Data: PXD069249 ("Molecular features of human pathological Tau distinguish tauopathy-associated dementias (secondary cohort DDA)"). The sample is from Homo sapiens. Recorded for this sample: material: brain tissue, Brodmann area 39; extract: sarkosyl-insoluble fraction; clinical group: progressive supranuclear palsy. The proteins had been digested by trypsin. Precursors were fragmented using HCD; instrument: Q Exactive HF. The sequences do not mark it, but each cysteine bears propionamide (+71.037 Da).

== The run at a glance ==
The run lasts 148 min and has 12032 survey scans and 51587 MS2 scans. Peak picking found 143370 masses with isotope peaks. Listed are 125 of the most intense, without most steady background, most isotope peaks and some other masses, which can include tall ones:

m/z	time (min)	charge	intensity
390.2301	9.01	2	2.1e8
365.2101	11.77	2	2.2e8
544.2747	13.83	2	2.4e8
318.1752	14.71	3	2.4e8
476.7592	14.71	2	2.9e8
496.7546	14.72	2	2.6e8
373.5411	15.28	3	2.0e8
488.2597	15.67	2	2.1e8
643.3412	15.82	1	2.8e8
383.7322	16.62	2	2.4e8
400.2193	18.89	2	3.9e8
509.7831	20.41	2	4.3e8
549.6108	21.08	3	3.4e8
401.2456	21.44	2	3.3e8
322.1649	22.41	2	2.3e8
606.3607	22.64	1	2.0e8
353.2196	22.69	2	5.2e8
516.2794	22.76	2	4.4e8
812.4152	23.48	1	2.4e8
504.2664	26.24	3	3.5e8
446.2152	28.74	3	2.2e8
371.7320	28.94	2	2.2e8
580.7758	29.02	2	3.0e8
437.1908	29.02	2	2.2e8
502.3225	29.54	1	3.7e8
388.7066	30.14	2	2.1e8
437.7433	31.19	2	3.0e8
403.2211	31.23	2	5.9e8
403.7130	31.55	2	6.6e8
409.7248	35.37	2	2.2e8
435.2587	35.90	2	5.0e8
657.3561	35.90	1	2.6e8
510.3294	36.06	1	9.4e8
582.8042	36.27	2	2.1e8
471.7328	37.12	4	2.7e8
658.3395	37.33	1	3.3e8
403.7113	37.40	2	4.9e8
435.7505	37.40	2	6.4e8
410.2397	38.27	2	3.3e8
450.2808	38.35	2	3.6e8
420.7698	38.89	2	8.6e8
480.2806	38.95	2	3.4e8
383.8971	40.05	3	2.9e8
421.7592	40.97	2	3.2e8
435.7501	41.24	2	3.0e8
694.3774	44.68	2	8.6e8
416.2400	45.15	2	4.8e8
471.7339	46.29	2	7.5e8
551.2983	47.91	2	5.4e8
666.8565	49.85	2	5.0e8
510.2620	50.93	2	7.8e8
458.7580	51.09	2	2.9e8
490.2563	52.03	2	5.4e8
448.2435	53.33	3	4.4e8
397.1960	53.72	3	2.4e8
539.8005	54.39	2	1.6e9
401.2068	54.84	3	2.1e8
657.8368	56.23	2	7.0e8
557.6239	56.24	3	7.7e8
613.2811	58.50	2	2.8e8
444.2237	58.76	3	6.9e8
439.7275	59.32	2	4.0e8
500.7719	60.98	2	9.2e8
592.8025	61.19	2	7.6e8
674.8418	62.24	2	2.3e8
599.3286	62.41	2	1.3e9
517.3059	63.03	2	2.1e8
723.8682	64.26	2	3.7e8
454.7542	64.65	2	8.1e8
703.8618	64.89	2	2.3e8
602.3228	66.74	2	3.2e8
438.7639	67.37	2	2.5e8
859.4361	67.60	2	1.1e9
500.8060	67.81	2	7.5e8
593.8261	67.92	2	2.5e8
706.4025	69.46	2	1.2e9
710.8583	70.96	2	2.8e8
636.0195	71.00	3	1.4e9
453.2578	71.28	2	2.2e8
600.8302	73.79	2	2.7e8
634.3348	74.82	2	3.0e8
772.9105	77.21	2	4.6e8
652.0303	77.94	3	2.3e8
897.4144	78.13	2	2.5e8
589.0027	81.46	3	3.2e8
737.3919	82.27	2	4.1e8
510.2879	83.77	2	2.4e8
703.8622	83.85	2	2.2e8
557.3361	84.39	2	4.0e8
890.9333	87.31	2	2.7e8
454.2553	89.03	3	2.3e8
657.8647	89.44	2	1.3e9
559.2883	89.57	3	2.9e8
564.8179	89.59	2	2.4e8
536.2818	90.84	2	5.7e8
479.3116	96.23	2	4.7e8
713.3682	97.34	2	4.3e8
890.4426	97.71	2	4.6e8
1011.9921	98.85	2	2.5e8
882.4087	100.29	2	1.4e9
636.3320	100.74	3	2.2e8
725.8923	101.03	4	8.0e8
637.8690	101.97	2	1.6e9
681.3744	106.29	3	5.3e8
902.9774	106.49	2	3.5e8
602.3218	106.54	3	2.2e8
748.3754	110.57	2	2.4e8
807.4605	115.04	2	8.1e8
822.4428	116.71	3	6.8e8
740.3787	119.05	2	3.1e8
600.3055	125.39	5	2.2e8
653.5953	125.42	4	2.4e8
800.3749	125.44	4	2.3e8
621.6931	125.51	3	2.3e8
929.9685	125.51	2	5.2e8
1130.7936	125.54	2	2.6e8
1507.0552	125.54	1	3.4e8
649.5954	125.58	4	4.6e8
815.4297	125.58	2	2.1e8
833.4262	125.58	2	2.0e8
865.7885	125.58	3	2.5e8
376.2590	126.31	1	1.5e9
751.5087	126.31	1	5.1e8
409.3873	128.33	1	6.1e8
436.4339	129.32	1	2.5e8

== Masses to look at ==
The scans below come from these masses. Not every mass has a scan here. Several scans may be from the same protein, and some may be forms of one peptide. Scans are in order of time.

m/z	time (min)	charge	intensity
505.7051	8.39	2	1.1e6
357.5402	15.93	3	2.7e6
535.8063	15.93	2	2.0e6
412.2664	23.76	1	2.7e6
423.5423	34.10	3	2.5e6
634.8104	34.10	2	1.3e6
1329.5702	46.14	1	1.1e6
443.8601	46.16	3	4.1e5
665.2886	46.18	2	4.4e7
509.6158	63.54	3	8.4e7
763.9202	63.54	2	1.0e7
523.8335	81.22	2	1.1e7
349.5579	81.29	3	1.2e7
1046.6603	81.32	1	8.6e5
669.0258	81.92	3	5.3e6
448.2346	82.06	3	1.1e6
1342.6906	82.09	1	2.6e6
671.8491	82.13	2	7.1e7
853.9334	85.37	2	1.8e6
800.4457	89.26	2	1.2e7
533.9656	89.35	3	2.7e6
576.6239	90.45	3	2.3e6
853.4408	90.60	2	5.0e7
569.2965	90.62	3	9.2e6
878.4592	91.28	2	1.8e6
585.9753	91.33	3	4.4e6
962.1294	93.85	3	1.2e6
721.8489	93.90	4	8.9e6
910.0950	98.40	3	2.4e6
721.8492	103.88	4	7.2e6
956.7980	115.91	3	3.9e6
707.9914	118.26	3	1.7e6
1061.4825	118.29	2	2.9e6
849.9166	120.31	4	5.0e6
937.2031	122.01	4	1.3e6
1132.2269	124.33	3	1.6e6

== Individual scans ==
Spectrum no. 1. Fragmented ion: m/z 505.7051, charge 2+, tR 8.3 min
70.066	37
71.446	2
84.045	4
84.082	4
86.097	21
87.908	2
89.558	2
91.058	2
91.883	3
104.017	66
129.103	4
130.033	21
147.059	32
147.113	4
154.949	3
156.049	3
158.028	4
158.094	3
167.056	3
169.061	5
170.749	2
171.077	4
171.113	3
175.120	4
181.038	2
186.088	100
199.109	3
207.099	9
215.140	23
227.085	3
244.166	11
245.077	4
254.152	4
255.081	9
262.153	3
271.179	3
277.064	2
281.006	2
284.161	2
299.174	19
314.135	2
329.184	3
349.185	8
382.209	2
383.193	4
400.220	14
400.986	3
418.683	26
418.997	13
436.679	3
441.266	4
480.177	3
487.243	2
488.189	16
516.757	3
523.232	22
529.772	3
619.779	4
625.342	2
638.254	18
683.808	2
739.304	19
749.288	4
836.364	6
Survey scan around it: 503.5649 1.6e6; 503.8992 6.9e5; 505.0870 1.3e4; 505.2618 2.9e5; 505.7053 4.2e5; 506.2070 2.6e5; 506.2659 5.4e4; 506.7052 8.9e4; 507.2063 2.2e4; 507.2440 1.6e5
Top candidate: CPTDCSSR (0.99)
Source protein: Tenascin-R (TNR, Q92752)
Labelled peaks: 70.066 [immonium P], 147.059 [a1], 158.094 [y1-NH3], 175.120 [y1], 262.153 [y2], 314.135 [int. PTD], 349.185 [y3], 418.683 [y7++], 488.189 [b4], 523.232 [y4], 638.254 [y5], 739.304 [y6], 836.364 [y7]

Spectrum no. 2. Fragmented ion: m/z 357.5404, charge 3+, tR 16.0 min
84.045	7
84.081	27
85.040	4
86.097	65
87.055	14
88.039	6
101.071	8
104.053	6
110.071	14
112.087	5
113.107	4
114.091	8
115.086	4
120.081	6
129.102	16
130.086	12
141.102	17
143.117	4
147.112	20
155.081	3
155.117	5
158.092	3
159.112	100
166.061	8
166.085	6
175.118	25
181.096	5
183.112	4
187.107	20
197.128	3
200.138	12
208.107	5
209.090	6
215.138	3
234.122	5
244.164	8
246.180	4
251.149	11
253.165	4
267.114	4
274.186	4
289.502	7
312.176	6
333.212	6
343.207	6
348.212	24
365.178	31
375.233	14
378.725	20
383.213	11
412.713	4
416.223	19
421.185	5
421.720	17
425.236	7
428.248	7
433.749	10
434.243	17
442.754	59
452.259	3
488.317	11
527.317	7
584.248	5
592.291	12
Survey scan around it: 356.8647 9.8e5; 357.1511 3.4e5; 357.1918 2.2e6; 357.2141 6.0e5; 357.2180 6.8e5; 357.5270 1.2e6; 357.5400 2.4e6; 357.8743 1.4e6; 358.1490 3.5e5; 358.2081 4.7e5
Top candidate: SVQALRPGSR (0.99)
Source protein: Tenascin-R (TNR, Q92752)
Labelled peaks: 84.045 [immonium Q-NH3], 86.097 [immonium L/I], 101.071 [immonium Q], 112.087 [immonium R-NH3], 155.081 [int. PG], 158.092 [y1-NH3], 159.112 [a2], 175.118 [y1], 187.107 [b2], 343.207 [y6++], 378.725 [y7++], 416.223 [y4], 433.749 [y8-H2O++], 434.243 [y8-NH3++], 442.754 [y8++]

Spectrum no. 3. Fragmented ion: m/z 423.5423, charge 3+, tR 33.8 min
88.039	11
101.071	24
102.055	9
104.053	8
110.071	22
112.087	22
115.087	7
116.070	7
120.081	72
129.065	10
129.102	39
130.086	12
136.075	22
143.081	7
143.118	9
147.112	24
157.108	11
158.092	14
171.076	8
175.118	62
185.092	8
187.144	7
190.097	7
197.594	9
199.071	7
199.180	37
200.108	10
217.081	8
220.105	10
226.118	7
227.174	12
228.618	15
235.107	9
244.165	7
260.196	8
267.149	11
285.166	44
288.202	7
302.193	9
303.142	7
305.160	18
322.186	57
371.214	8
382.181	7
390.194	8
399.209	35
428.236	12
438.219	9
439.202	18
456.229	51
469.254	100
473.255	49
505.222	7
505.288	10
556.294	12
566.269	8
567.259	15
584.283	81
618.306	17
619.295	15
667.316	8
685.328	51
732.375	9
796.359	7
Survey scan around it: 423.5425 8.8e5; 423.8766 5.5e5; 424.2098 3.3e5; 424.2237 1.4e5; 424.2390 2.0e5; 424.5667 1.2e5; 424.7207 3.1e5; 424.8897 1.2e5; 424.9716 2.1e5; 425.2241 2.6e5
Top candidate: RQNGQTDFFR (0.99)
Source protein: Tenascin-R (TNR, Q92752)
Labelled peaks: 88.039 [immonium D], 101.071 [immonium Q], 112.087 [immonium R-NH3], 120.081 [immonium F], 157.108 [y1-H2O], 158.092 [y1-NH3], 175.118 [y1], 199.071 [int. TD-H2O], 200.108 [b3++], 217.081 [int. TD], 220.105 [b4-NH3++], 228.618 [b4++], 285.166 [b2], 305.160 [y2-NH3], 322.186 [y2], 371.214 [a3], 382.181 [b3-NH3], 399.209 [b3], 428.236 [a4], 438.219 [b4-H2O], 439.202 [b4-NH3], 456.229 [b4], 469.254 [y3], 556.294 [a5], 566.269 [y4-H2O], 567.259 [b5-NH3], 584.283 [b5], 685.328 [b6], 796.359 [y6-NH3]

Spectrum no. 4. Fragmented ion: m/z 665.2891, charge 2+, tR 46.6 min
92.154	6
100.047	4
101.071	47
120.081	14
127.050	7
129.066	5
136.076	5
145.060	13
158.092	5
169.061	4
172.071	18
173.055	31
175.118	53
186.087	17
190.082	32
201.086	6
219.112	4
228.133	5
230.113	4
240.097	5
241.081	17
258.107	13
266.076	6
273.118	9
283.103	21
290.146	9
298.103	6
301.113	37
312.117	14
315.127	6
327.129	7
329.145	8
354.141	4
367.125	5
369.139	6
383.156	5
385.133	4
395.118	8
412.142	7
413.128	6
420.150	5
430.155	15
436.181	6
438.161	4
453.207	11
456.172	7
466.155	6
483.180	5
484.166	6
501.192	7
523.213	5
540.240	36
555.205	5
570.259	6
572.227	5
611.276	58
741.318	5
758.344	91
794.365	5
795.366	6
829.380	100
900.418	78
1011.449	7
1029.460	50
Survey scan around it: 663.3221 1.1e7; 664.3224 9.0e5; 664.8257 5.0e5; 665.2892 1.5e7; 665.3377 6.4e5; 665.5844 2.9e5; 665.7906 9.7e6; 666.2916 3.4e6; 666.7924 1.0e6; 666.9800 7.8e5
Top candidate: DGQEAAFASYDR (0.99)
Source protein: Tenascin-R (TNR, Q92752)
Labelled peaks: 101.071 [immonium Q], 120.081 [immonium F], 136.076 [immonium Y], 145.060 [a2], 158.092 [y1-NH3], 173.055 [b2], 175.118 [y1], 186.087 [int. GQ], 201.086 [int. EA], 219.112 [int. AF], 230.113 [int. QE-CO], 240.097 [int. QE-H2O], 258.107 [int. QE], 273.118 [a3], 283.103 [b3-H2O], 290.146 [y2], 301.113 [b3], 315.127 [int. GQE], 329.145 [int. QEA], 412.142 [b4-H2O], 413.128 [b4-NH3], 430.155 [b4], 436.181 [y3-NH3], 453.207 [y3], 483.180 [b5-H2O], 484.166 [b5-NH3], 501.192 [b5], 523.213 [y4-NH3], 540.240 [y4], 555.205 [b6-NH3], 570.259 [y10-H2O++], 572.227 [b6], 611.276 [y5], 741.318 [y6-NH3], 758.344 [y6], 829.380 [y7], 900.418 [y8], 1011.449 [y9-H2O], 1029.460 [y9]

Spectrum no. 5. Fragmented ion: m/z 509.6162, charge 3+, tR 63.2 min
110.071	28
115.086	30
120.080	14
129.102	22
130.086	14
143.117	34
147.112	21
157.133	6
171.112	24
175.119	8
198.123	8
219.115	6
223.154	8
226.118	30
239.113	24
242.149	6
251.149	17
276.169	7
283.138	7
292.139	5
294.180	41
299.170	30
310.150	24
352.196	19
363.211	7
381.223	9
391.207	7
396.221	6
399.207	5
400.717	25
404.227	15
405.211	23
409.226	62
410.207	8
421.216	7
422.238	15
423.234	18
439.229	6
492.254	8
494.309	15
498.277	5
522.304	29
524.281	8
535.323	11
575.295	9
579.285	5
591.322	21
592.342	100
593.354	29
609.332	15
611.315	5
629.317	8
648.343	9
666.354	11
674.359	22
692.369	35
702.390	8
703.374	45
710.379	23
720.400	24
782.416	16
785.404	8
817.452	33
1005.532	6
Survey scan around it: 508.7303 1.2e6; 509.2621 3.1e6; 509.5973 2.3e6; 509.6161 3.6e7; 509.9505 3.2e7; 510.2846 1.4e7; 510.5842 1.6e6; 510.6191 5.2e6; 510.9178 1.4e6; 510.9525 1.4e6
Top candidate: VATHLSTPQGLQFK (0.99)
Source protein: Tenascin-R (TNR, Q92752)
Labelled peaks: 110.071 [immonium H], 120.080 [immonium F], 129.102 [y1-H2O], 130.086 [y1-NH3], 143.117 [a2], 147.112 [y1], 171.112 [b2], 198.123 [int. PQ-CO], 223.154 [int. HL-CO], 226.118 [int. PQ], 239.113 [int. TH], 242.149 [int. LQ], 251.149 [int. HL], 276.169 [y2-H2O], 283.138 [int. PQG], 292.139 [int. ATH-H2O], 294.180 [y2], 299.170 [int. QGL], 310.150 [int. ATH], 352.196 [int. THL], 391.207 [b4-H2O], 396.221 [int. PQGL], 400.717 [y7-NH3++], 404.227 [y3-H2O], 405.211 [y3-NH3], 422.238 [y3], 423.234 [int. ATHL], 439.229 [int. THLS], 494.309 [a5], 522.304 [b5], 524.281 [int. PQGLQ], 535.323 [y4], 591.322 [b6-H2O], 592.342 [y5], 609.332 [b6], 692.369 [b7-H2O], 703.374 [y6-NH3], 710.379 [b7], 720.400 [y6], 817.452 [y7], 1005.532 [y9]
Probable second peptide in the scan: LAQANGWGVMVSHR [z=3] - 175.119 [y1], 399.207 [y3], 498.277 [y4], 629.317 [y5], 785.404 [y7]

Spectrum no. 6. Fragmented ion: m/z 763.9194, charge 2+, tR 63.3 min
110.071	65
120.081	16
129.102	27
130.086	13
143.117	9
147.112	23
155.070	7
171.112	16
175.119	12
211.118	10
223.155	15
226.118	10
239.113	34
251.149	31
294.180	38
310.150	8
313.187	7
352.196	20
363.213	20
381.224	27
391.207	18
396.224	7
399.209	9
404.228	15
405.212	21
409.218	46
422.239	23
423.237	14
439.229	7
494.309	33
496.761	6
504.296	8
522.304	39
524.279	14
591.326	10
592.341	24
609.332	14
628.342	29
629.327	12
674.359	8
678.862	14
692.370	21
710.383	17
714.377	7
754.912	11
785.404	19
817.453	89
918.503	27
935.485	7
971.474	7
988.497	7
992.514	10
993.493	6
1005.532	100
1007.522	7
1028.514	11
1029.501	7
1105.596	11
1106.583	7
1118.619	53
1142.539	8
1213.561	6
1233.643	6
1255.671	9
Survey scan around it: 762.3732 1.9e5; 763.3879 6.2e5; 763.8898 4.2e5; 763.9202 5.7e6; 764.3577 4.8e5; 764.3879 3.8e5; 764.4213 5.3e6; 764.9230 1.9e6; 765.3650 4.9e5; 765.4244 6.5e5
Same neutral mass as scan 5, in a different charge state and at about the same time. Shared peaks include scan 5's b6, b7, y1, y2, y3, y5, y7 and y9.
Top candidate: VATHLSTPQGLQFK (0.99)
Source protein: Tenascin-R (TNR, Q92752)
Labelled peaks: 110.071 [immonium H], 120.081 [immonium F], 129.102 [y1-H2O], 130.086 [y1-NH3], 143.117 [a2], 147.112 [y1], 171.112 [b2], 211.118 [int. TH-CO], 223.155 [int. HL-CO], 226.118 [int. PQ], 239.113 [int. TH], 251.149 [int. HL], 294.180 [y2], 310.150 [int. ATH], 352.196 [int. THL], 381.224 [a4], 391.207 [b4-H2O], 396.224 [int. PQGL], 404.228 [y3-H2O], 405.212 [y3-NH3], 409.218 [b4], 422.239 [y3], 423.237 [int. ATHL], 439.229 [int. THLS], 494.309 [a5], 496.761 [b10++], 504.296 [b5-H2O], 522.304 [b5], 524.279 [int. PQGLQ], 591.326 [b6-H2O], 592.341 [y5], 609.332 [b6], 628.342 [y11++], 678.862 [y12++], 692.370 [b7-H2O], 710.383 [b7], 714.377 [y13++], 754.912 [prec-H2O++], 817.453 [y7], 918.503 [y8], 935.485 [b9], 988.497 [y9-NH3], 992.514 [b10], 1005.532 [y9], 1105.596 [b11], 1118.619 [y10], 1233.643 [b12], 1255.671 [y11]

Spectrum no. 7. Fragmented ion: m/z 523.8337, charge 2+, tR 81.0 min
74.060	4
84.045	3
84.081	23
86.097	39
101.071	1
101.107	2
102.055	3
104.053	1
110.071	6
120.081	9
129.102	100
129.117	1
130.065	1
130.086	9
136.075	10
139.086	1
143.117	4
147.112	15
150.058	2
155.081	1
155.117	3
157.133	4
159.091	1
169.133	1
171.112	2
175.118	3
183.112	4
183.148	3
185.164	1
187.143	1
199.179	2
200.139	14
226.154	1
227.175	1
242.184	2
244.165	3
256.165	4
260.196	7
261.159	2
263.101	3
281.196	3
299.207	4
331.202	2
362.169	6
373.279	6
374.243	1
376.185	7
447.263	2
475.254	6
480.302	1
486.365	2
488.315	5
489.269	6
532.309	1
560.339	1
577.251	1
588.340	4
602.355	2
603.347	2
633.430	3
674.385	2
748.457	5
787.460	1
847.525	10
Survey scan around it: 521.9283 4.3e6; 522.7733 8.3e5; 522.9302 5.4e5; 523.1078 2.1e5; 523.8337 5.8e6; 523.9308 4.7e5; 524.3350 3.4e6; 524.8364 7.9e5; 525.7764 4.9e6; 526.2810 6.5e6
Top candidate: AKVDFILLK (0.99)
Source protein: Tenascin-R (TNR, Q92752)
Labelled peaks: 84.081 [immonium K-NH3], 86.097 [immonium L/I], 101.107 [immonium K], 120.081 [immonium F], 129.102 [y1-H2O], 130.086 [y1-NH3], 147.112 [y1], 183.112 [b2-NH3], 200.139 [b2], 242.184 [y2-H2O], 260.196 [y2], 281.196 [b3-H2O], 299.207 [b3], 362.169 [int. VDF], 373.279 [y3], 374.243 [int. FIL], 376.185 [int. DFI], 475.254 [int. VDFI], 486.365 [y4], 488.315 [y8++], 489.269 [int. DFIL], 633.430 [y5], 674.385 [b6], 748.457 [y6], 847.525 [y7]

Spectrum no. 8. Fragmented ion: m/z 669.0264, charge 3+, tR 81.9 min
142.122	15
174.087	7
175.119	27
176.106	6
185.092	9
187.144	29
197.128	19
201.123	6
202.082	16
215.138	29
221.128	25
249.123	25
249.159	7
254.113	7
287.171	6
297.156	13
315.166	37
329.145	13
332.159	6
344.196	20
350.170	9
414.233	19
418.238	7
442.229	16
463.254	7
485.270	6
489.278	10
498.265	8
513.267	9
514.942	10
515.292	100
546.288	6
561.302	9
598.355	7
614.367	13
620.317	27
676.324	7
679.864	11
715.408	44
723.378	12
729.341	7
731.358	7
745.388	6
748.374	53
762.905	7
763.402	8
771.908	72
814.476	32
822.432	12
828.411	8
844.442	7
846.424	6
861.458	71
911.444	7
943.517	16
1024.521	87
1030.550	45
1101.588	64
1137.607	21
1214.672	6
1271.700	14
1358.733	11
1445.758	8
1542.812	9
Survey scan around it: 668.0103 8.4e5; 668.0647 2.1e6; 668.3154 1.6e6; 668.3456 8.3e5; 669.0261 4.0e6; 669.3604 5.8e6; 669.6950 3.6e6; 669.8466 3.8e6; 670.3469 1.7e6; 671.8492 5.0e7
Top candidate: ITFTPSSGIASEVTVPKDR (0.99)
Source protein: Tenascin-R (TNR, Q92752)
Labelled peaks: 175.119 [y1], 185.092 [int. PS], 187.144 [a2], 197.128 [b2-H2O], 201.123 [int. VT], 215.138 [b2], 221.128 [int. TF-CO], 249.123 [int. TF], 329.145 [int. PSSG], 332.159 [int. TFT-H2O], 344.196 [b3-H2O], 350.170 [int. TFT], 418.238 [y3], 442.229 [int. PSSGI], 463.254 [b4], 498.265 [y4-NH3], 513.267 [int. PSSGIA], 515.292 [y4], 614.367 [y5], 679.864 [y13++], 715.408 [y6], 723.378 [y14++], 762.905 [y15-H2O++], 763.402 [y15-NH3++], 771.908 [y15++], 814.476 [y7], 822.432 [y16++], 943.517 [y8], 1030.550 [y9], 1101.588 [y10], 1214.672 [y11], 1271.700 [y12], 1358.733 [y13], 1445.758 [y14], 1542.812 [y15]
Probable second peptide in the scan: NSLYLQMNSLR [z=2] - 202.082 [b2], 315.166 [b3], 489.278 [y4], 620.317 [y5], 748.374 [y6], 861.458 [y7], 1024.521 [y8], 1137.607 [y9]

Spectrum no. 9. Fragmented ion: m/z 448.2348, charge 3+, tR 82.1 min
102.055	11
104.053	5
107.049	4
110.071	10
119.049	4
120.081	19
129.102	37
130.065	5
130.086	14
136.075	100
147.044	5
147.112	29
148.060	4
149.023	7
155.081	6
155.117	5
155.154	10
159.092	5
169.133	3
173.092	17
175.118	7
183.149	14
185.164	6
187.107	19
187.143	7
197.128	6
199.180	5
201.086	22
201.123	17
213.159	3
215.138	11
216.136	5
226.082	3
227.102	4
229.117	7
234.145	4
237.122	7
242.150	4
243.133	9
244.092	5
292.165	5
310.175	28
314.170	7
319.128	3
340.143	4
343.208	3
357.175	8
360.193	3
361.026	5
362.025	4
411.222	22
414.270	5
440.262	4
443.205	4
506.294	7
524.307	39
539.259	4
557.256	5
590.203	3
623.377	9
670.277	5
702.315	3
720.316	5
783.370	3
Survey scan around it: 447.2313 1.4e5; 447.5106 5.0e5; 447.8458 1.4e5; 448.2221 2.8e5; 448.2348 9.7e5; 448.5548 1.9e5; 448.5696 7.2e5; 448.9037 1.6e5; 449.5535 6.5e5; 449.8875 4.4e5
Top candidate: AEIENYVLTYK (0.99)
Source protein: Tenascin-R (TNR, Q92752)
Labelled peaks: 102.055 [immonium E], 129.102 [y1-H2O], 130.086 [y1-NH3], 136.075 [immonium Y], 147.112 [y1], 173.092 [a2], 185.164 [int. VL-CO], 187.143 [int. LT-CO], 197.128 [int. LT-H2O], 201.086 [b2], 213.159 [int. VL], 215.138 [int. LT], 226.082 [int. EN-H2O], 243.133 [int. EI], 244.092 [int. EN], 292.165 [y2-H2O], 310.175 [y2], 314.170 [b3], 357.175 [int. IEN], 411.222 [y3], 506.294 [y4-H2O], 524.307 [y4], 557.256 [b5], 623.377 [y5], 720.316 [b6]

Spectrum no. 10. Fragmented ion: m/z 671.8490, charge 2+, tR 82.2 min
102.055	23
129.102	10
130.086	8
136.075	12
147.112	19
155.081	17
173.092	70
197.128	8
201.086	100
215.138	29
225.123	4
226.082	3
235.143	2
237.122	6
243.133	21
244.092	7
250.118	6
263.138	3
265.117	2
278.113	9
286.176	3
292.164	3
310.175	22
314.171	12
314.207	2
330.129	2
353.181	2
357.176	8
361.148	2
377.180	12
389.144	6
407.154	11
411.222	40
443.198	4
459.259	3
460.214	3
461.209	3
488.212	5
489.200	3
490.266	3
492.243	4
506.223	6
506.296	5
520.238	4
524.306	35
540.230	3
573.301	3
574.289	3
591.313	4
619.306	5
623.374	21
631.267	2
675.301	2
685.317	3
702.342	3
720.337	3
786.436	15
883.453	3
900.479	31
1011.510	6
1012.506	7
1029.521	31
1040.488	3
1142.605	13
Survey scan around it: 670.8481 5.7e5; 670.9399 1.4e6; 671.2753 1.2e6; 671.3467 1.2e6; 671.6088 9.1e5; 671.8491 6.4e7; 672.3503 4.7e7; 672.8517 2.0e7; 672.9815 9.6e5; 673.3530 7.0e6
The same neutral mass as scan 9, at another charge and at about the same time. Recurring here: that scan's b2, b3, y1, y2, y3, y4 and y5.
Top candidate: AEIENYVLTYK (0.99)
Source protein: Tenascin-R (TNR, Q92752)
Labelled peaks: 102.055 [immonium E], 129.102 [y1-H2O], 130.086 [y1-NH3], 136.075 [immonium Y], 147.112 [y1], 173.092 [a2], 197.128 [int. LT-H2O], 201.086 [b2], 215.138 [int. LT], 225.123 [int. EI-H2O], 226.082 [int. EN-H2O], 235.143 [int. YV-CO], 237.122 [int. TY-CO], 243.133 [int. EI], 244.092 [int. EN], 250.118 [int. NY-CO], 263.138 [int. YV], 265.117 [int. TY], 278.113 [int. NY], 286.176 [a3], 292.164 [y2-H2O], 310.175 [y2], 314.171 [b3], 314.207 [int. VLT], 357.176 [int. IEN], 377.180 [int. NYV], 389.144 [int. ENY-H2O], 407.154 [int. ENY], 411.222 [y3], 490.266 [int. NYVL], 506.223 [int. ENYV], 506.296 [y4-H2O], 520.238 [int. IENY], 524.306 [y4], 540.230 [b5-NH3], 623.374 [y5], 786.436 [y6], 883.453 [y7-NH3], 900.479 [y7], 1011.510 [y8-H2O], 1012.506 [y8-H2O M+1], 1029.521 [y8], 1142.605 [y9]

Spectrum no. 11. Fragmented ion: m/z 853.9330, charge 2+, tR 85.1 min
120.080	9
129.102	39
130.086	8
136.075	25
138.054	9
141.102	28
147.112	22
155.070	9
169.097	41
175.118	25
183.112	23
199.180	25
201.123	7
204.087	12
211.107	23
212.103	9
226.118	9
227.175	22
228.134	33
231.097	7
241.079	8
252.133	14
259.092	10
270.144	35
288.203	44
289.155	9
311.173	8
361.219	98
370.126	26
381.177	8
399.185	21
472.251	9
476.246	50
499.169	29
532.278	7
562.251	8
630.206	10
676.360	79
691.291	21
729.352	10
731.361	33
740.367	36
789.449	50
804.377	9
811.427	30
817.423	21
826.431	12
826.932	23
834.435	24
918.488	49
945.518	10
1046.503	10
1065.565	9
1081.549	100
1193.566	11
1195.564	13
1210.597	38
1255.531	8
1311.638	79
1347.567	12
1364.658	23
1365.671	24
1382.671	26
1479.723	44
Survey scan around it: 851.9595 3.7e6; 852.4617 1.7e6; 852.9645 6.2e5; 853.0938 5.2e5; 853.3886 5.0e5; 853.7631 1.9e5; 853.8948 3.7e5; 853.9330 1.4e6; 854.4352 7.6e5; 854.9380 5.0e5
Top candidate: LNPATEYEISLN(+0.98)SVR (0.99)
Source protein: Tenascin-R (TNR, Q92752)
Labelled peaks: 136.075 [immonium Y], 141.102 [int. PA-CO], 169.097 [int. PA], 175.118 [y1], 183.112 [int. IS-H2O], 201.123 [int. IS], 211.107 [b2-NH3], 212.103 [int. NP], 228.134 [b2], 231.097 [int. TE], 252.133 [int. PAT-H2O], 270.144 [int. PAT], 361.219 [y3], 399.185 [int. PATE], 476.246 [y4], 532.278 [y9-H2O++], 562.251 [int. PATEY], 676.360 [y6], 691.291 [int. PATEYE], 731.361 [y13-H2O++], 740.367 [y13++], 789.449 [y7], 918.488 [y8], 1081.549 [y9], 1193.566 [y10-NH3], 1210.597 [y10], 1311.638 [y11], 1364.658 [y12-H2O], 1365.671 [y12-H2O M+1], 1382.671 [y12], 1479.723 [y13]

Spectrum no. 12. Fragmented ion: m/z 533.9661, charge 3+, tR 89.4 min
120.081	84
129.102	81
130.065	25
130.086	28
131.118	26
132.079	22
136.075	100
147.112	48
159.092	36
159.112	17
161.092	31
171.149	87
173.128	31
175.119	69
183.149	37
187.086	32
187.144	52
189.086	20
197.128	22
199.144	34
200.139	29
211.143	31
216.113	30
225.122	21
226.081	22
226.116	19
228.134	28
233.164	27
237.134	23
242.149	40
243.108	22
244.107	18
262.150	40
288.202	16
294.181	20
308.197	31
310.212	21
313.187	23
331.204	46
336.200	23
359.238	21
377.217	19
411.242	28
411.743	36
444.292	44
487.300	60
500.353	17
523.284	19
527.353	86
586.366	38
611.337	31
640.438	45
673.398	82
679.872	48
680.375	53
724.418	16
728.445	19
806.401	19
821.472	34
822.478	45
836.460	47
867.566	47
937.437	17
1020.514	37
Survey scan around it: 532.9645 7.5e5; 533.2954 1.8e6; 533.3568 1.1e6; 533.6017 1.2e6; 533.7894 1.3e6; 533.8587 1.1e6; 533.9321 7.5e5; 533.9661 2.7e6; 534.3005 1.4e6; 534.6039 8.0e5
Top candidate: LQPPLSQYSVQALR (0.99)
Source protein: Tenascin-R (TNR, Q92752)
Labelled peaks: 136.075 [immonium Y], 175.119 [y1], 225.122 [b2-NH3], 242.149 [b2], 288.202 [y2], 308.197 [int. PPL], 313.187 [int. QAL], 359.238 [y3], 487.300 [y4], 523.284 [int. PPLSQ], 586.366 [y5], 673.398 [y6], 679.872 [y12++], 680.375 [y12++ M+1], 836.460 [y7]

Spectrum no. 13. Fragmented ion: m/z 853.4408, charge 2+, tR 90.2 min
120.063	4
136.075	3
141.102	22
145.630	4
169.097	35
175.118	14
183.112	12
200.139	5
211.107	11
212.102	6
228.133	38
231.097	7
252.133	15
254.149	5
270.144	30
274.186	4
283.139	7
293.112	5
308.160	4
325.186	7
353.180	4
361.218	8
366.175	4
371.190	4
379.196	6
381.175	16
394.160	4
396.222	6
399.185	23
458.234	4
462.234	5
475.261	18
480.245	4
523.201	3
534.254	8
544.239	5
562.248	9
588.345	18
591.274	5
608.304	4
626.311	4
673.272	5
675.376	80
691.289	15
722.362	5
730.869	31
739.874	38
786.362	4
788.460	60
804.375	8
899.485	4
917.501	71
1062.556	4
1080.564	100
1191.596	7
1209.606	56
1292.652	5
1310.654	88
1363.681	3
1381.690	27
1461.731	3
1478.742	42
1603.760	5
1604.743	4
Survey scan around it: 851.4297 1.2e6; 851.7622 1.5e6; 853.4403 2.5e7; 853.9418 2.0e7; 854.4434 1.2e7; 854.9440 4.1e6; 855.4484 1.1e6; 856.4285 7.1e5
Against scan 11, this peptide measures about 0.98 Da lighter. Recurring here: that scan's b2, y1 and y3. Shifted by that mass: that scan's y4 to 475.261, y6 to 675.376, y7 to 788.460, y8 to 917.501, y9 to 1080.564.
Top candidate: LNPATEYEISLNSVR (0.99)
Source protein: Tenascin-R (TNR, Q92752)
Labelled peaks: 136.075 [immonium Y], 141.102 [int. PA-CO], 169.097 [int. PA], 175.118 [y1], 200.139 [a2], 211.107 [b2-NH3], 212.102 [int. NP], 228.133 [b2], 231.097 [int. TE], 252.133 [int. PAT-H2O], 270.144 [int. PAT], 274.186 [y2], 283.139 [int. NPA], 293.112 [int. EY], 308.160 [b3-NH3], 325.186 [b3], 361.218 [y3], 379.196 [b4-NH3], 394.160 [int. TEY], 396.222 [b4], 399.185 [int. PATE], 458.234 [y4-NH3], 475.261 [y4], 480.245 [b5-NH3], 523.201 [int. TEYE], 562.248 [int. PATEY], 588.345 [y5], 608.304 [b6-H2O], 626.311 [b6], 675.376 [y6], 691.289 [int. PATEYE], 730.869 [y13-H2O++], 739.874 [y13++], 788.460 [y7], 899.485 [y8-H2O], 917.501 [y8], 1062.556 [y9-H2O], 1080.564 [y9], 1191.596 [y10-H2O], 1209.606 [y10], 1292.652 [y11-H2O], 1310.654 [y11], 1363.681 [y12-H2O], 1381.690 [y12], 1478.742 [y13]

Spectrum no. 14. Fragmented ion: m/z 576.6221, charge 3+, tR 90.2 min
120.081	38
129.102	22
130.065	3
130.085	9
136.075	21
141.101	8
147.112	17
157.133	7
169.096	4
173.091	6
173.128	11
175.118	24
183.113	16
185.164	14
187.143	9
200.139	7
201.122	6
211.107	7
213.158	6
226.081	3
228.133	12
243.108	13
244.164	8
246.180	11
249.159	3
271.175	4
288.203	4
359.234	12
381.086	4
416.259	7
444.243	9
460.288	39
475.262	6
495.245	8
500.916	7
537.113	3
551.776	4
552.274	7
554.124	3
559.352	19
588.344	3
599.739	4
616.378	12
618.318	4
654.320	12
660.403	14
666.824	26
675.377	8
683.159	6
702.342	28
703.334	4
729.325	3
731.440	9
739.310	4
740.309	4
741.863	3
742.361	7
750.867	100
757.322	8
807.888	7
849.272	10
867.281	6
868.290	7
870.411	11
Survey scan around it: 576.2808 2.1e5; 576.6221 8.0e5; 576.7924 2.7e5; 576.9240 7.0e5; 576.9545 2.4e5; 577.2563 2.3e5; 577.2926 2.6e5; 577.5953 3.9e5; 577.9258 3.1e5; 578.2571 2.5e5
Relative to scan 13, the neutral mass is about 21.98 Da heavier. Recurring here: that scan's b2, y1, y4, y5 and y6. Moved by the same mass, divided by the ion's charge: that scan's y13++ to 750.867.
Top candidate: LNPATEYEISLNSVR plus a sodium ion in place of a proton (+21.982 Da), site not determined (0.90)
Source protein: Tenascin-R (TNR, Q92752)
Labelled peaks: 136.075 [immonium Y], 175.118 [y1], 200.139 [a2], 211.107 [b2-NH3], 228.133 [b2], 475.262 [y4], 500.916 [y13+++], 551.776 [y9++], 588.344 [y5], 666.824 [y11++], 675.377 [y6], 702.342 [y12++], 741.863 [y13-H2O++], 742.361 [y13-NH3++], 750.867 [y13++], 807.888 [y14++]

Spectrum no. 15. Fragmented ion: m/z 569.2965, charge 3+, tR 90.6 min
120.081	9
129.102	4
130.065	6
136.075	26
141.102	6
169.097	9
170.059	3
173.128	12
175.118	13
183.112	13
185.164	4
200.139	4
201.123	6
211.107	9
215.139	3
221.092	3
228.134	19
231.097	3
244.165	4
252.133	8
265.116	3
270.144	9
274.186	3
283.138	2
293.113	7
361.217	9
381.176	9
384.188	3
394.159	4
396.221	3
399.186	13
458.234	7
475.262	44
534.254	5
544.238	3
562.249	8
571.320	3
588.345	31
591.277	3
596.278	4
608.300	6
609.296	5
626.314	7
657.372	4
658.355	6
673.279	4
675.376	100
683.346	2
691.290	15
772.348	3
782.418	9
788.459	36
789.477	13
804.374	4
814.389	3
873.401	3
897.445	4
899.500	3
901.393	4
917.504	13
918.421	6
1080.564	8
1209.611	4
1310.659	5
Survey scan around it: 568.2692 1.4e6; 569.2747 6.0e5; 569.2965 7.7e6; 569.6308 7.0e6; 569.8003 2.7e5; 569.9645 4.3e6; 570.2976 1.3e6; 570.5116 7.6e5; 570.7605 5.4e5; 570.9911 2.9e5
Same neutral mass as scan 13, in a different charge state and at about the same time. The peaks in common include that scan's y4, y5, y6, y7, y8, y9, y10 and y11.
Top candidate: LNPATEYEISLNSVR (0.99)
Source protein: Tenascin-R (TNR, Q92752)
Labelled peaks: 136.075 [immonium Y], 141.102 [int. PA-CO], 169.097 [int. PA], 173.128 [int. IS-CO], 175.118 [y1], 183.112 [int. IS-H2O], 200.139 [a2], 201.123 [int. IS], 211.107 [b2-NH3], 228.134 [b2], 231.097 [int. TE], 252.133 [int. PAT-H2O], 265.116 [int. EY-CO], 270.144 [int. PAT], 274.186 [y2], 283.138 [int. NPA], 293.113 [int. EY], 361.217 [y3], 384.188 [int. NPAT], 394.159 [int. TEY], 396.221 [b4], 399.186 [int. PATE], 458.234 [y4-NH3], 475.262 [y4], 562.249 [int. PATEY], 571.320 [y5-NH3], 588.345 [y5], 608.300 [b6-H2O], 626.314 [b6], 657.372 [y6-H2O], 658.355 [y6-NH3], 675.376 [y6], 691.290 [int. PATEYE], 772.348 [b7-NH3], 788.459 [y7], 899.500 [y8-H2O], 901.393 [b8-NH3], 917.504 [y8], 918.421 [b8], 1080.564 [y9], 1209.611 [y10], 1310.659 [y11]

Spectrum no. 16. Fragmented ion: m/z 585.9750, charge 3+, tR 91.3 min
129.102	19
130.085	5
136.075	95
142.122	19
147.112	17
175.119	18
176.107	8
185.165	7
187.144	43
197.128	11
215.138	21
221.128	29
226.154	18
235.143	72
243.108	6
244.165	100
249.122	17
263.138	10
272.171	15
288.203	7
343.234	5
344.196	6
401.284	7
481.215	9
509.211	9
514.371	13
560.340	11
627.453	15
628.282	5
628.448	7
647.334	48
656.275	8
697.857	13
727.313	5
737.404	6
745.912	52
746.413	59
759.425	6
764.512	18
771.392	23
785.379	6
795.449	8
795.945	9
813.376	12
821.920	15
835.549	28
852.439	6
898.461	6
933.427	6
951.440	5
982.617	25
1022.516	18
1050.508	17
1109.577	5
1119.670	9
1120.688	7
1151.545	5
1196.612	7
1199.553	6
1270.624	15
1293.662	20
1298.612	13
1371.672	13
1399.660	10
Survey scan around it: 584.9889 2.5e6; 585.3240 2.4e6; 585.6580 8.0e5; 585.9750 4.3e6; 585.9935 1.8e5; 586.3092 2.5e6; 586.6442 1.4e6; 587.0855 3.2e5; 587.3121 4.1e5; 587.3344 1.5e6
Relative to scan 8, this peptide measures about 249.15 Da lighter. The peaks in common include that scan's b2. Shifted by that mass, divided by the ion's charge: that scan's y10 to 852.439 (y8 here), y13 to 1109.577 (y11 here), y14 to 1196.612 (y12 here), y15 to 1293.662 (y13 here), y16++ to 697.857 (y14++ here).
Top candidate: ITFTPSSGIASEVTVPK, carrying a sodium ion in place of a proton (+21.982 Da) at an undetermined site (0.90)
Source protein: Tenascin-R (TNR, Q92752)
Labelled peaks: 129.102 [y1-H2O], 130.085 [y1-NH3], 147.112 [y1], 187.144 [a2], 197.128 [b2-H2O], 215.138 [b2], 226.154 [y2-H2O], 244.165 [y2], 343.234 [y3], 344.196 [b3-H2O], 647.334 [b6], 697.857 [y14++], 771.392 [y15++], 821.920 [y16++], 852.439 [y8], 1109.577 [y11], 1196.612 [y12], 1293.662 [y13]

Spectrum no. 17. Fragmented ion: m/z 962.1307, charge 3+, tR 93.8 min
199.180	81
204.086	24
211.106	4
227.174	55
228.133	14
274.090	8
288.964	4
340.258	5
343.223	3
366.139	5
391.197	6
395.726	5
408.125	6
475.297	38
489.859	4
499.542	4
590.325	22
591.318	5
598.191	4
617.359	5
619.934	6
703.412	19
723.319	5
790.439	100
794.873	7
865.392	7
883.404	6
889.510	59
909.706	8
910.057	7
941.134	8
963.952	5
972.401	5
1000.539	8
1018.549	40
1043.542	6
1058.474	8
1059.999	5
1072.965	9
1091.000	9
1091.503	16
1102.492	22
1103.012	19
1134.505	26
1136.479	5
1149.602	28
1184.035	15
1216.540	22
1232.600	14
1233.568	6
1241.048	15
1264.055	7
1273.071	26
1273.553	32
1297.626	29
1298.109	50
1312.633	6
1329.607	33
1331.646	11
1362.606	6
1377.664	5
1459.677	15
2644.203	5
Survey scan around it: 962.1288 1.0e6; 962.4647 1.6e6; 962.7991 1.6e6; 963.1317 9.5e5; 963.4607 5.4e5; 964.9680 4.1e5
Top candidate: LILNYSPRDEEEEM(+15.99)MEVSLDATKR (0.95)
Source protein: Tenascin-R (TNR, Q92752)
Labelled peaks: 199.180 [a2], 227.174 [b2], 228.133 [int. LN], 340.258 [b3], 391.197 [int. LNY], 395.726 [y7++], 408.125 [int. EM(+15.99)M], 475.297 [y4], 590.325 [y5], 617.359 [b5], 703.412 [y6], 790.439 [y7], 794.873 [b13++], 889.510 [y8], 1000.539 [y9-H2O], 1018.549 [y9], 1091.000 [y18++], 1091.503 [b18++], 1134.505 [y19++], 1149.602 [y10], 1241.048 [b21++], 1264.055 [y21-H2O++], 1273.071 [y21++], 1312.633 [b11-H2O], 1329.607 [y22++]

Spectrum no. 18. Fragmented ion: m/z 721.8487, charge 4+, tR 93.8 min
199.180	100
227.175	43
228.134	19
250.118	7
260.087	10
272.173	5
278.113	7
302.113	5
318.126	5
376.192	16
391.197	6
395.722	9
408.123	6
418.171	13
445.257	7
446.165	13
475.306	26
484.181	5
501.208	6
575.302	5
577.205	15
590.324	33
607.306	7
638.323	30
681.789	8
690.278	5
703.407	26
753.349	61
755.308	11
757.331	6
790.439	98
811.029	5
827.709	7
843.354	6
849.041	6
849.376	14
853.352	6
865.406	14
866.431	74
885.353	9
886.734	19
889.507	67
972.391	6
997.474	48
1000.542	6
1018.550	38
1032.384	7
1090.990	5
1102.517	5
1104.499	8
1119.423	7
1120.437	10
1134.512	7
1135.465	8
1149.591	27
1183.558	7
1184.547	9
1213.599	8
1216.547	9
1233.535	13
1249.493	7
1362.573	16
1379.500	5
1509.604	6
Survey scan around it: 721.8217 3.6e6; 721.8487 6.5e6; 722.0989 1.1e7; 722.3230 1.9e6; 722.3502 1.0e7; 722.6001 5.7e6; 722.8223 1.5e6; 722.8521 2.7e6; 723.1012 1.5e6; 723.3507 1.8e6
The same neutral mass as scan 17, in a different charge state and at about the same time. Recurring here: scan 17's y6, y7, y7++, y8, y9, y10, y18++ and y19++.
Top candidate: LILNYSPRDEEEEM(+15.99)MEVSLDATKR (0.98)
Source protein: Tenascin-R (TNR, Q92752)
Labelled peaks: 199.180 [a2], 227.175 [b2], 228.134 [int. LN], 250.118 [int. NY-CO], 278.113 [int. NY], 391.197 [int. LNY], 395.722 [y7++], 408.123 [int. EM(+15.99)M], 445.257 [y8++], 575.302 [y10++], 590.324 [y5], 703.407 [y6], 790.439 [y7], 811.029 [y20+++], 849.041 [y21+++], 849.376 [y21+++ M+1], 886.734 [y22+++], 889.507 [y8], 1000.542 [y9-H2O], 1018.550 [y9], 1090.990 [y18++], 1134.512 [y19++], 1149.591 [y10]

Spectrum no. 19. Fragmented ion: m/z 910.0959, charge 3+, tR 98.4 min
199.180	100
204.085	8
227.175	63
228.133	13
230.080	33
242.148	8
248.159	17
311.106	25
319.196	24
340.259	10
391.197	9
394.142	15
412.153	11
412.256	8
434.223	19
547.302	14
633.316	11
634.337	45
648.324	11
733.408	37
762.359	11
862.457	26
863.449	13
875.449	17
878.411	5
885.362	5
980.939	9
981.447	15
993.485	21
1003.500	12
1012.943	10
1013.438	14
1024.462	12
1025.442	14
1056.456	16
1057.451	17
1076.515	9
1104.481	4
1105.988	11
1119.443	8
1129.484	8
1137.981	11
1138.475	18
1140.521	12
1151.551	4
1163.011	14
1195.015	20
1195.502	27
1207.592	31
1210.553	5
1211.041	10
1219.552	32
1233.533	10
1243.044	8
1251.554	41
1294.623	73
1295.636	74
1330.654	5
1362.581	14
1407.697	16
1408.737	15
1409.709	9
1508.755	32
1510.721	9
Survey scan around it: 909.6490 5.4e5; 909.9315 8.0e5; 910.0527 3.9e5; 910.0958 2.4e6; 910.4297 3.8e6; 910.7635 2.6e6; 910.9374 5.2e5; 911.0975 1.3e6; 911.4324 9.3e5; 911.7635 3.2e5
Against scan 18, this peptide measures about 156.10 Da lighter. Shared peaks include that scan's b2. Moved by the same mass: that scan's y5 to 434.223 (y4 here), y6 to 547.302 (y5 here), y7 to 634.337 (y6 here), y8 to 733.408 (y7 here), y9 to 862.457 (y8 here).
Top candidate: LILNYSPRDEEEEM(+15.99)MEVSLDATK (0.95)
Source protein: Tenascin-R (TNR, Q92752)
Labelled peaks: 199.180 [a2], 227.175 [b2], 228.133 [int. LN], 248.159 [y2], 319.196 [y3], 340.259 [b3], 391.197 [int. LNY], 434.223 [y4], 547.302 [y5], 634.337 [y6], 733.408 [y7], 862.457 [y8], 980.939 [y17-CH4SO++], 981.447 [y17-CH4SO++ M+1], 993.485 [y9], 1012.943 [y17++], 1013.438 [y17++ M+1], 1024.462 [y18-CH4SO++], 1056.456 [y18++], 1105.988 [y19-CH4SO++], 1129.484 [y19-NH3++], 1137.981 [y19++], 1138.475 [y19++ M+1], 1140.521 [y10], 1163.011 [y20-CH4SO++], 1195.015 [y20++], 1219.552 [y21-CH4SO++], 1243.044 [y21-NH3++], 1251.554 [y21++], 1330.654 [b11]

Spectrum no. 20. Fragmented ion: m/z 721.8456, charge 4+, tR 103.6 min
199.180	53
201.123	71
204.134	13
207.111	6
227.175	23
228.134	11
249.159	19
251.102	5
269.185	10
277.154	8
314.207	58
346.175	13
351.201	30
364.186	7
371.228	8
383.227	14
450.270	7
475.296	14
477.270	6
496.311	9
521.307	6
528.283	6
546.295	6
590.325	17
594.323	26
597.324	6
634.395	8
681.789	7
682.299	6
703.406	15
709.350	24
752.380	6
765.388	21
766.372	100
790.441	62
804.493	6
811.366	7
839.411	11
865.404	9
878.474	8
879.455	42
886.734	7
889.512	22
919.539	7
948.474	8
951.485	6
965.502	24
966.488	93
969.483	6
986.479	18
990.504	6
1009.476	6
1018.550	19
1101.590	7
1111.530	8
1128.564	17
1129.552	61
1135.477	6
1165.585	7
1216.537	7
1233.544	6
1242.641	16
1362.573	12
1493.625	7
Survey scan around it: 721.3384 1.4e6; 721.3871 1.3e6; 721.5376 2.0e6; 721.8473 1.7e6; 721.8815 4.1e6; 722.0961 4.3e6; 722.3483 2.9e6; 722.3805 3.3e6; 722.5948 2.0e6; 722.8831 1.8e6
Same precursor as scan 18, but 10 min later. A modification may sit on another residue here, which would move the fragments between the two sites. The peaks in common include that scan's b2, y5, y6, y7, y8, y9 and y22+++.
Top candidate: LILNYSPRDEEEEMM(+15.99)EVSLDATKR (0.80) / LILNYSPRDEEEEM(+15.99)MEVSLDATKR (0.05)
The fragments leave the site open.
Source protein: Tenascin-R (TNR, Q92752)
Labelled peaks, assuming the first: 199.180 [a2], 227.175 [b2], 475.296 [y4], 528.283 [b9-NH3++], 590.325 [y5], 703.406 [y6], 790.441 [y7], 886.734 [y22+++], 889.512 [y8], 1018.550 [y9], 1101.590 [y10-CH4SO], 1165.585 [y10]

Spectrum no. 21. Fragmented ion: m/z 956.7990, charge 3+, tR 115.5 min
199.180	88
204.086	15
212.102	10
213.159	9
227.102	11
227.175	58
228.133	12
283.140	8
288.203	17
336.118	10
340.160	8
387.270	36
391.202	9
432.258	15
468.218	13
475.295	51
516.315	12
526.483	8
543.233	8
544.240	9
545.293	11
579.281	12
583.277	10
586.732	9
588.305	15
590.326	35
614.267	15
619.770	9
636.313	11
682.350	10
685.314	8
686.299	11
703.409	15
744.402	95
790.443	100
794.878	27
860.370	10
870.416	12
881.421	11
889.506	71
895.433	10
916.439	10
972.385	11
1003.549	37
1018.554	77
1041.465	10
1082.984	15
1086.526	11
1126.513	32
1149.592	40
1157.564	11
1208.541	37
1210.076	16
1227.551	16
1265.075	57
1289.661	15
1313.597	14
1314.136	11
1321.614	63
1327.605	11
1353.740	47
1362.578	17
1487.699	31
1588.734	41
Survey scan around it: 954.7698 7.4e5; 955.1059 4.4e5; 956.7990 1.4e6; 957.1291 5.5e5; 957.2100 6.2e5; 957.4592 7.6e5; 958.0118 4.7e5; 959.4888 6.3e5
Against scan 18, the neutral mass is about 15.99 Da lighter. Shared peaks include scan 18's b2, y5, y6, y7, y8, y9 and y10. Moved by the same mass, divided by the ion's charge: scan 18's y19++ to 1126.513.
Top candidate: LILNYSPRDEEEEMMEVSLDATKR (0.99)
Source protein: Tenascin-R (TNR, Q92752)
Labelled peaks: 199.180 [a2], 227.175 [b2], 228.133 [int. LN], 475.295 [y4], 590.326 [y5], 703.409 [y6], 790.443 [y7], 794.878 [b13++], 889.506 [y8], 1018.554 [y9], 1126.513 [y19++], 1149.592 [y10], 1265.075 [y21++], 1321.614 [y22++]

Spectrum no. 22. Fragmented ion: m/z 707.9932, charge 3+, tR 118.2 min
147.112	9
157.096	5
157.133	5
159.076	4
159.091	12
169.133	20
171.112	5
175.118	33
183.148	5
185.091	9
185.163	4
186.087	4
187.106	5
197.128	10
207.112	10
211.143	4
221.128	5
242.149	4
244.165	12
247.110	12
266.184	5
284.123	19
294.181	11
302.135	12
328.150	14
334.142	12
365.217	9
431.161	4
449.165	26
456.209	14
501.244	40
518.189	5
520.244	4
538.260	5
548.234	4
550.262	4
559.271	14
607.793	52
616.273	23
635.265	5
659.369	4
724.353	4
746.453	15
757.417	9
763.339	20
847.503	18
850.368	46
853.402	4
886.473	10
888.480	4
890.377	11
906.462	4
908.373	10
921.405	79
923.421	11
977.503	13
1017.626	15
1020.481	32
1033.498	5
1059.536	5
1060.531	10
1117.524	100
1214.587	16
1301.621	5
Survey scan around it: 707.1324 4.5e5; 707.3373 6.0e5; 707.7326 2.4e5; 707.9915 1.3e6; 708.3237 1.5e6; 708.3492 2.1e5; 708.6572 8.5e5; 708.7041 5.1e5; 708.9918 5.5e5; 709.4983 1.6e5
Top candidate: DSVM(+15.99)VSWSPPVASFDYYR (0.99)
Source protein: Tenascin-R (TNR, Q92752)
Labelled peaks: 157.096 [int. SP-CO], 159.076 [int. AS], 159.091 [immonium W], 169.133 [int. PV-CO], 171.112 [int. VA], 175.118 [y1], 185.091 [int. SP], 187.106 [int. SV], 197.128 [int. PV], 247.110 [int. VM(+15.99)], 284.123 [b3-H2O], 294.181 [int. PPV], 302.135 [b3], 334.142 [int. SVM(+15.99)], 365.217 [int. PPVA], 431.161 [b4-H2O], 449.165 [b4], 501.244 [y3], 520.244 [a5], 548.234 [b5], 550.262 [y9-H2O++], 559.271 [y9++], 607.793 [y10++], 616.273 [y4], 635.265 [b6], 763.339 [y5], 850.368 [y6], 890.377 [b8-H2O], 908.373 [b8], 921.405 [y7], 1020.481 [y8], 1117.524 [y9], 1214.587 [y10], 1301.621 [y11]

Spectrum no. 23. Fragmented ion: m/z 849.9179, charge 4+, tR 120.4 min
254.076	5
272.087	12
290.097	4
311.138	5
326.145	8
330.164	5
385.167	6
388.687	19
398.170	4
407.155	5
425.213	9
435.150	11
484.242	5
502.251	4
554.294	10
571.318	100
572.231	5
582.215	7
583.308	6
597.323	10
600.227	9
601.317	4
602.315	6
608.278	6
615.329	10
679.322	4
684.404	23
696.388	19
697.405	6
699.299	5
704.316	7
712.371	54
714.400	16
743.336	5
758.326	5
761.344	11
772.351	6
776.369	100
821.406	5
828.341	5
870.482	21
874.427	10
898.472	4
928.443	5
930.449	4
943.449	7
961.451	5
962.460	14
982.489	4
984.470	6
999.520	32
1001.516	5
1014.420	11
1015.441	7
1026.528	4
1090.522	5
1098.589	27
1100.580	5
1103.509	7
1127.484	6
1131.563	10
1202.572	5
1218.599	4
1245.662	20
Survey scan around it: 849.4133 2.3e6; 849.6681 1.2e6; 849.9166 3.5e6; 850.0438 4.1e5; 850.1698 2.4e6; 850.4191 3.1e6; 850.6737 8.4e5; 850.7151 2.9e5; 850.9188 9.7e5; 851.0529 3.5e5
Top candidate: ATLTDLVPGTEYGVGISAVMN(+0.98)SQQSVPATM(+15.99)NAR isolated at M+1 (0.65) / ATLTDLVPGTEYGVGISAVMNSQ(+0.98)QSVPATM(+15.99)NAR isolated at M+1 (0.15) / ATLTDLVPGTEYGVGISAVMNSQQSVPATM(+15.99)NAR isolated at M+2 (0.05)
Either deamidation, or the instrument picked a heavier isotope.
Source protein: Tenascin-R (TNR, Q92752)
Labelled peaks, assuming the first: 330.164 [int. LTD], 385.167 [int. PGTE], 388.687 [y7++], 484.242 [b5-H2O], 502.251 [b5], 597.323 [b6-H2O], 608.278 [y5], 615.329 [b6], 679.322 [y6], 696.388 [b7-H2O], 712.371 [y7-CH4SO], 714.400 [b7], 776.369 [y7], 898.472 [y9-CH4SO], 961.451 [y18++], 962.460 [y9], 1026.528 [y10-CH4SO], 1090.522 [y10], 1218.599 [y11]

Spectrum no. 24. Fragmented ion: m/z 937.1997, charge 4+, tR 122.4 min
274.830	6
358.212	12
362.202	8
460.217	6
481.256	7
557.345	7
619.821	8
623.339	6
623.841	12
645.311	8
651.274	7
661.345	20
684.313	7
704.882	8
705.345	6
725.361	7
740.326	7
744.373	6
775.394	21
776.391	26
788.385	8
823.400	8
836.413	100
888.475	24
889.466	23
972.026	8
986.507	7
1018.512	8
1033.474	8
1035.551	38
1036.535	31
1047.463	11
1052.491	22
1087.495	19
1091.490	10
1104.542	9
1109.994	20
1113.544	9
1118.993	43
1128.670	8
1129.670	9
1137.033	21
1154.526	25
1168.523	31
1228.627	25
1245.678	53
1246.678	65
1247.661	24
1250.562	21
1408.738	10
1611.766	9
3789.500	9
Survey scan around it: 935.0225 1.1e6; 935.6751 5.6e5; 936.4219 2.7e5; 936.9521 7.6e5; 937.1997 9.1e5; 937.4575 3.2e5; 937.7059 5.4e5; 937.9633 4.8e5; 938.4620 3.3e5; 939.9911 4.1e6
Top candidate: VFPHPQDCAQHLM(+15.99)N(+0.98)GDTLSGVYPIFLNGELSQK isolated at M+2 (0.80) / none of these (0.20)
Source protein: Tenascin-R (TNR, Q92752), if the peptide is right
Labelled peaks: 358.212 [int. PIF], 362.202 [y3], 481.256 [b4], 623.339 [y11++], 623.841 [y11++ M+1], 661.345 [y6], 704.882 [y12++], 775.394 [y7], 776.391 [y7 M+1], 888.475 [y8], 1018.512 [y9-NH3], 1035.551 [y9], 1109.994 [b20-H2O++], 1118.993 [b20++], 1168.523 [b21++], 1245.678 [y11], 1246.678 [y11 M+1], 1408.738 [y12]

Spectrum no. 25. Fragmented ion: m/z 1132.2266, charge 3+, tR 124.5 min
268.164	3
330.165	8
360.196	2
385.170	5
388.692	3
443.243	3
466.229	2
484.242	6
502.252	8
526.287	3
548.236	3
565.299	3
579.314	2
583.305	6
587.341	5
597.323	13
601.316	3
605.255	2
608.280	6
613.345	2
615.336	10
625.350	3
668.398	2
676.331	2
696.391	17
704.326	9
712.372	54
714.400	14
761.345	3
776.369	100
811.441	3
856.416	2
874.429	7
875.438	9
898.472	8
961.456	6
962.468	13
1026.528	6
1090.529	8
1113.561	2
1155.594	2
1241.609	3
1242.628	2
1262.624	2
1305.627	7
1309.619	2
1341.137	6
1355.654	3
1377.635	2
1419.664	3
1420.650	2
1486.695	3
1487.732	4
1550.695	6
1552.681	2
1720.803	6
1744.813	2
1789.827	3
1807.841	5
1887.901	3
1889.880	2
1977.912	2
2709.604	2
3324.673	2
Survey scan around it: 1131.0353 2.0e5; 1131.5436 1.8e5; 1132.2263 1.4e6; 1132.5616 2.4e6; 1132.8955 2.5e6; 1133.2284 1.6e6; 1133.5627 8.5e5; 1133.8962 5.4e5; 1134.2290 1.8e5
Top candidate: ATLTDLVPGTEYGVGISAVMNSQQSVPATM(+15.99)NAR (0.99)
Source protein: Tenascin-R (TNR, Q92752)
Labelled peaks: 268.164 [b3-H2O], 330.165 [int. LTD], 360.196 [y3], 385.170 [int. PGTE], 388.692 [y7++], 484.242 [b5-H2O], 502.252 [b5], 548.236 [int. PGTEY], 587.341 [a6], 597.323 [b6-H2O], 605.255 [int. PGTEYG], 608.280 [y5], 615.336 [b6], 696.391 [b7-H2O], 712.372 [y7-CH4SO], 714.400 [b7], 776.369 [y7], 811.441 [b8], 875.438 [y8], 898.472 [y9-CH4SO], 962.468 [y9], 1026.528 [y10-CH4SO], 1090.529 [y10], 1305.627 [y12], 1341.137 [y26++], 1355.654 [y13-CH4SO], 1419.664 [y13], 1486.695 [y14-CH4SO], 1550.695 [y14], 1720.803 [y16], 1789.827 [y17-H2O], 1807.841 [y17], 1977.912 [y19]

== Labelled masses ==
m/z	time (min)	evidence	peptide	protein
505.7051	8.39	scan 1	CPTDCSSR	TNR
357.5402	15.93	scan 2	SVQALRPGSR	TNR
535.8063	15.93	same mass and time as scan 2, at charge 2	SVQALRPGSR	TNR
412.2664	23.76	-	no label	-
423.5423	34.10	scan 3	RQNGQTDFFR	TNR
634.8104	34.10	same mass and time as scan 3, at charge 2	RQNGQTDFFR	TNR
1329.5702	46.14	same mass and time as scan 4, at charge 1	DGQEAAFASYDR	TNR
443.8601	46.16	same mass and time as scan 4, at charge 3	DGQEAAFASYDR	TNR
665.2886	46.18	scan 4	DGQEAAFASYDR	TNR
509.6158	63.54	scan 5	VATHLSTPQGLQFK	TNR
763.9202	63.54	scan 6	VATHLSTPQGLQFK	TNR
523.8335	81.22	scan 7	AKVDFILLK	TNR
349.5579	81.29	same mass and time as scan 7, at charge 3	AKVDFILLK	TNR
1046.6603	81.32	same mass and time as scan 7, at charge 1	AKVDFILLK	TNR
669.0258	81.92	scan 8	ITFTPSSGIASEVTVPKDR	TNR
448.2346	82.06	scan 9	AEIENYVLTYK	TNR
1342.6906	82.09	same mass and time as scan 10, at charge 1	AEIENYVLTYK	TNR
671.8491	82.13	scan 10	AEIENYVLTYK	TNR
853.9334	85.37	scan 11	LNPATEYEISLN(+0.98)SVR	TNR
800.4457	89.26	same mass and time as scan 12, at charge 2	LQPPLSQYSVQALR	TNR
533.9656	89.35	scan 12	LQPPLSQYSVQALR	TNR
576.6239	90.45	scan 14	LNPATEYEISLNSVR, carrying a sodium ion in place of a proton (+21.982 Da) at an undetermined site	TNR
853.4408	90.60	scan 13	LNPATEYEISLNSVR	TNR
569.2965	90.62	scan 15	LNPATEYEISLNSVR	TNR
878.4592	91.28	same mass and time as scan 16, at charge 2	ITFTPSSGIASEVTVPK with a sodium ion in place of a proton (+21.982 Da); the site is not settled	TNR
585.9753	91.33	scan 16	ITFTPSSGIASEVTVPK, carrying a sodium ion in place of a proton (+21.982 Da) at an undetermined site	TNR
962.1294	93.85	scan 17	LILNYSPRDEEEEM(+15.99)MEVSLDATKR	TNR
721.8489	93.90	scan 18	LILNYSPRDEEEEM(+15.99)MEVSLDATKR	TNR
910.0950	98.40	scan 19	LILNYSPRDEEEEM(+15.99)MEVSLDATK	TNR
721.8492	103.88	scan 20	LILNYSPRDEEEEMM(+15.99)EVSLDATKR (site uncertain)	TNR
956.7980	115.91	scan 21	LILNYSPRDEEEEMMEVSLDATKR	TNR
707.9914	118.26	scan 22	DSVM(+15.99)VSWSPPVASFDYYR	TNR
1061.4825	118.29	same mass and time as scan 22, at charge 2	DSVM(+15.99)VSWSPPVASFDYYR	TNR
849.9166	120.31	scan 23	ATLTDLVPGTEYGVGISAVMN(+0.98)SQQSVPATM(+15.99)NAR isolated at M+1 (uncertain)	TNR
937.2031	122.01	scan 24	VFPHPQDCAQHLM(+15.99)N(+0.98)GDTLSGVYPIFLNGELSQK isolated at M+2 (uncertain)	TNR, if the peptide is right
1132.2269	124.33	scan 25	ATLTDLVPGTEYGVGISAVMNSQQSVPATM(+15.99)NAR	TNR

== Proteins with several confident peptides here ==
- Scans 1, 2, 3, 4, 5, 6, 7, 8, 9, 10, 11, 12, 13, 14, 15, 16, 17, 18, 19, 20, 21, 22, 23 and 25: 15 peptides of Tenascin-R (TNR, Q92752). These scans cover residues 235-242, 411-424, 529-537, 552-569, 651-683, 718-736, 804-827, 878-895, 923-937, 1066-1076, 1183-1192 and 1232-1243 of its 1358 residues. Scan 24 may belong here too.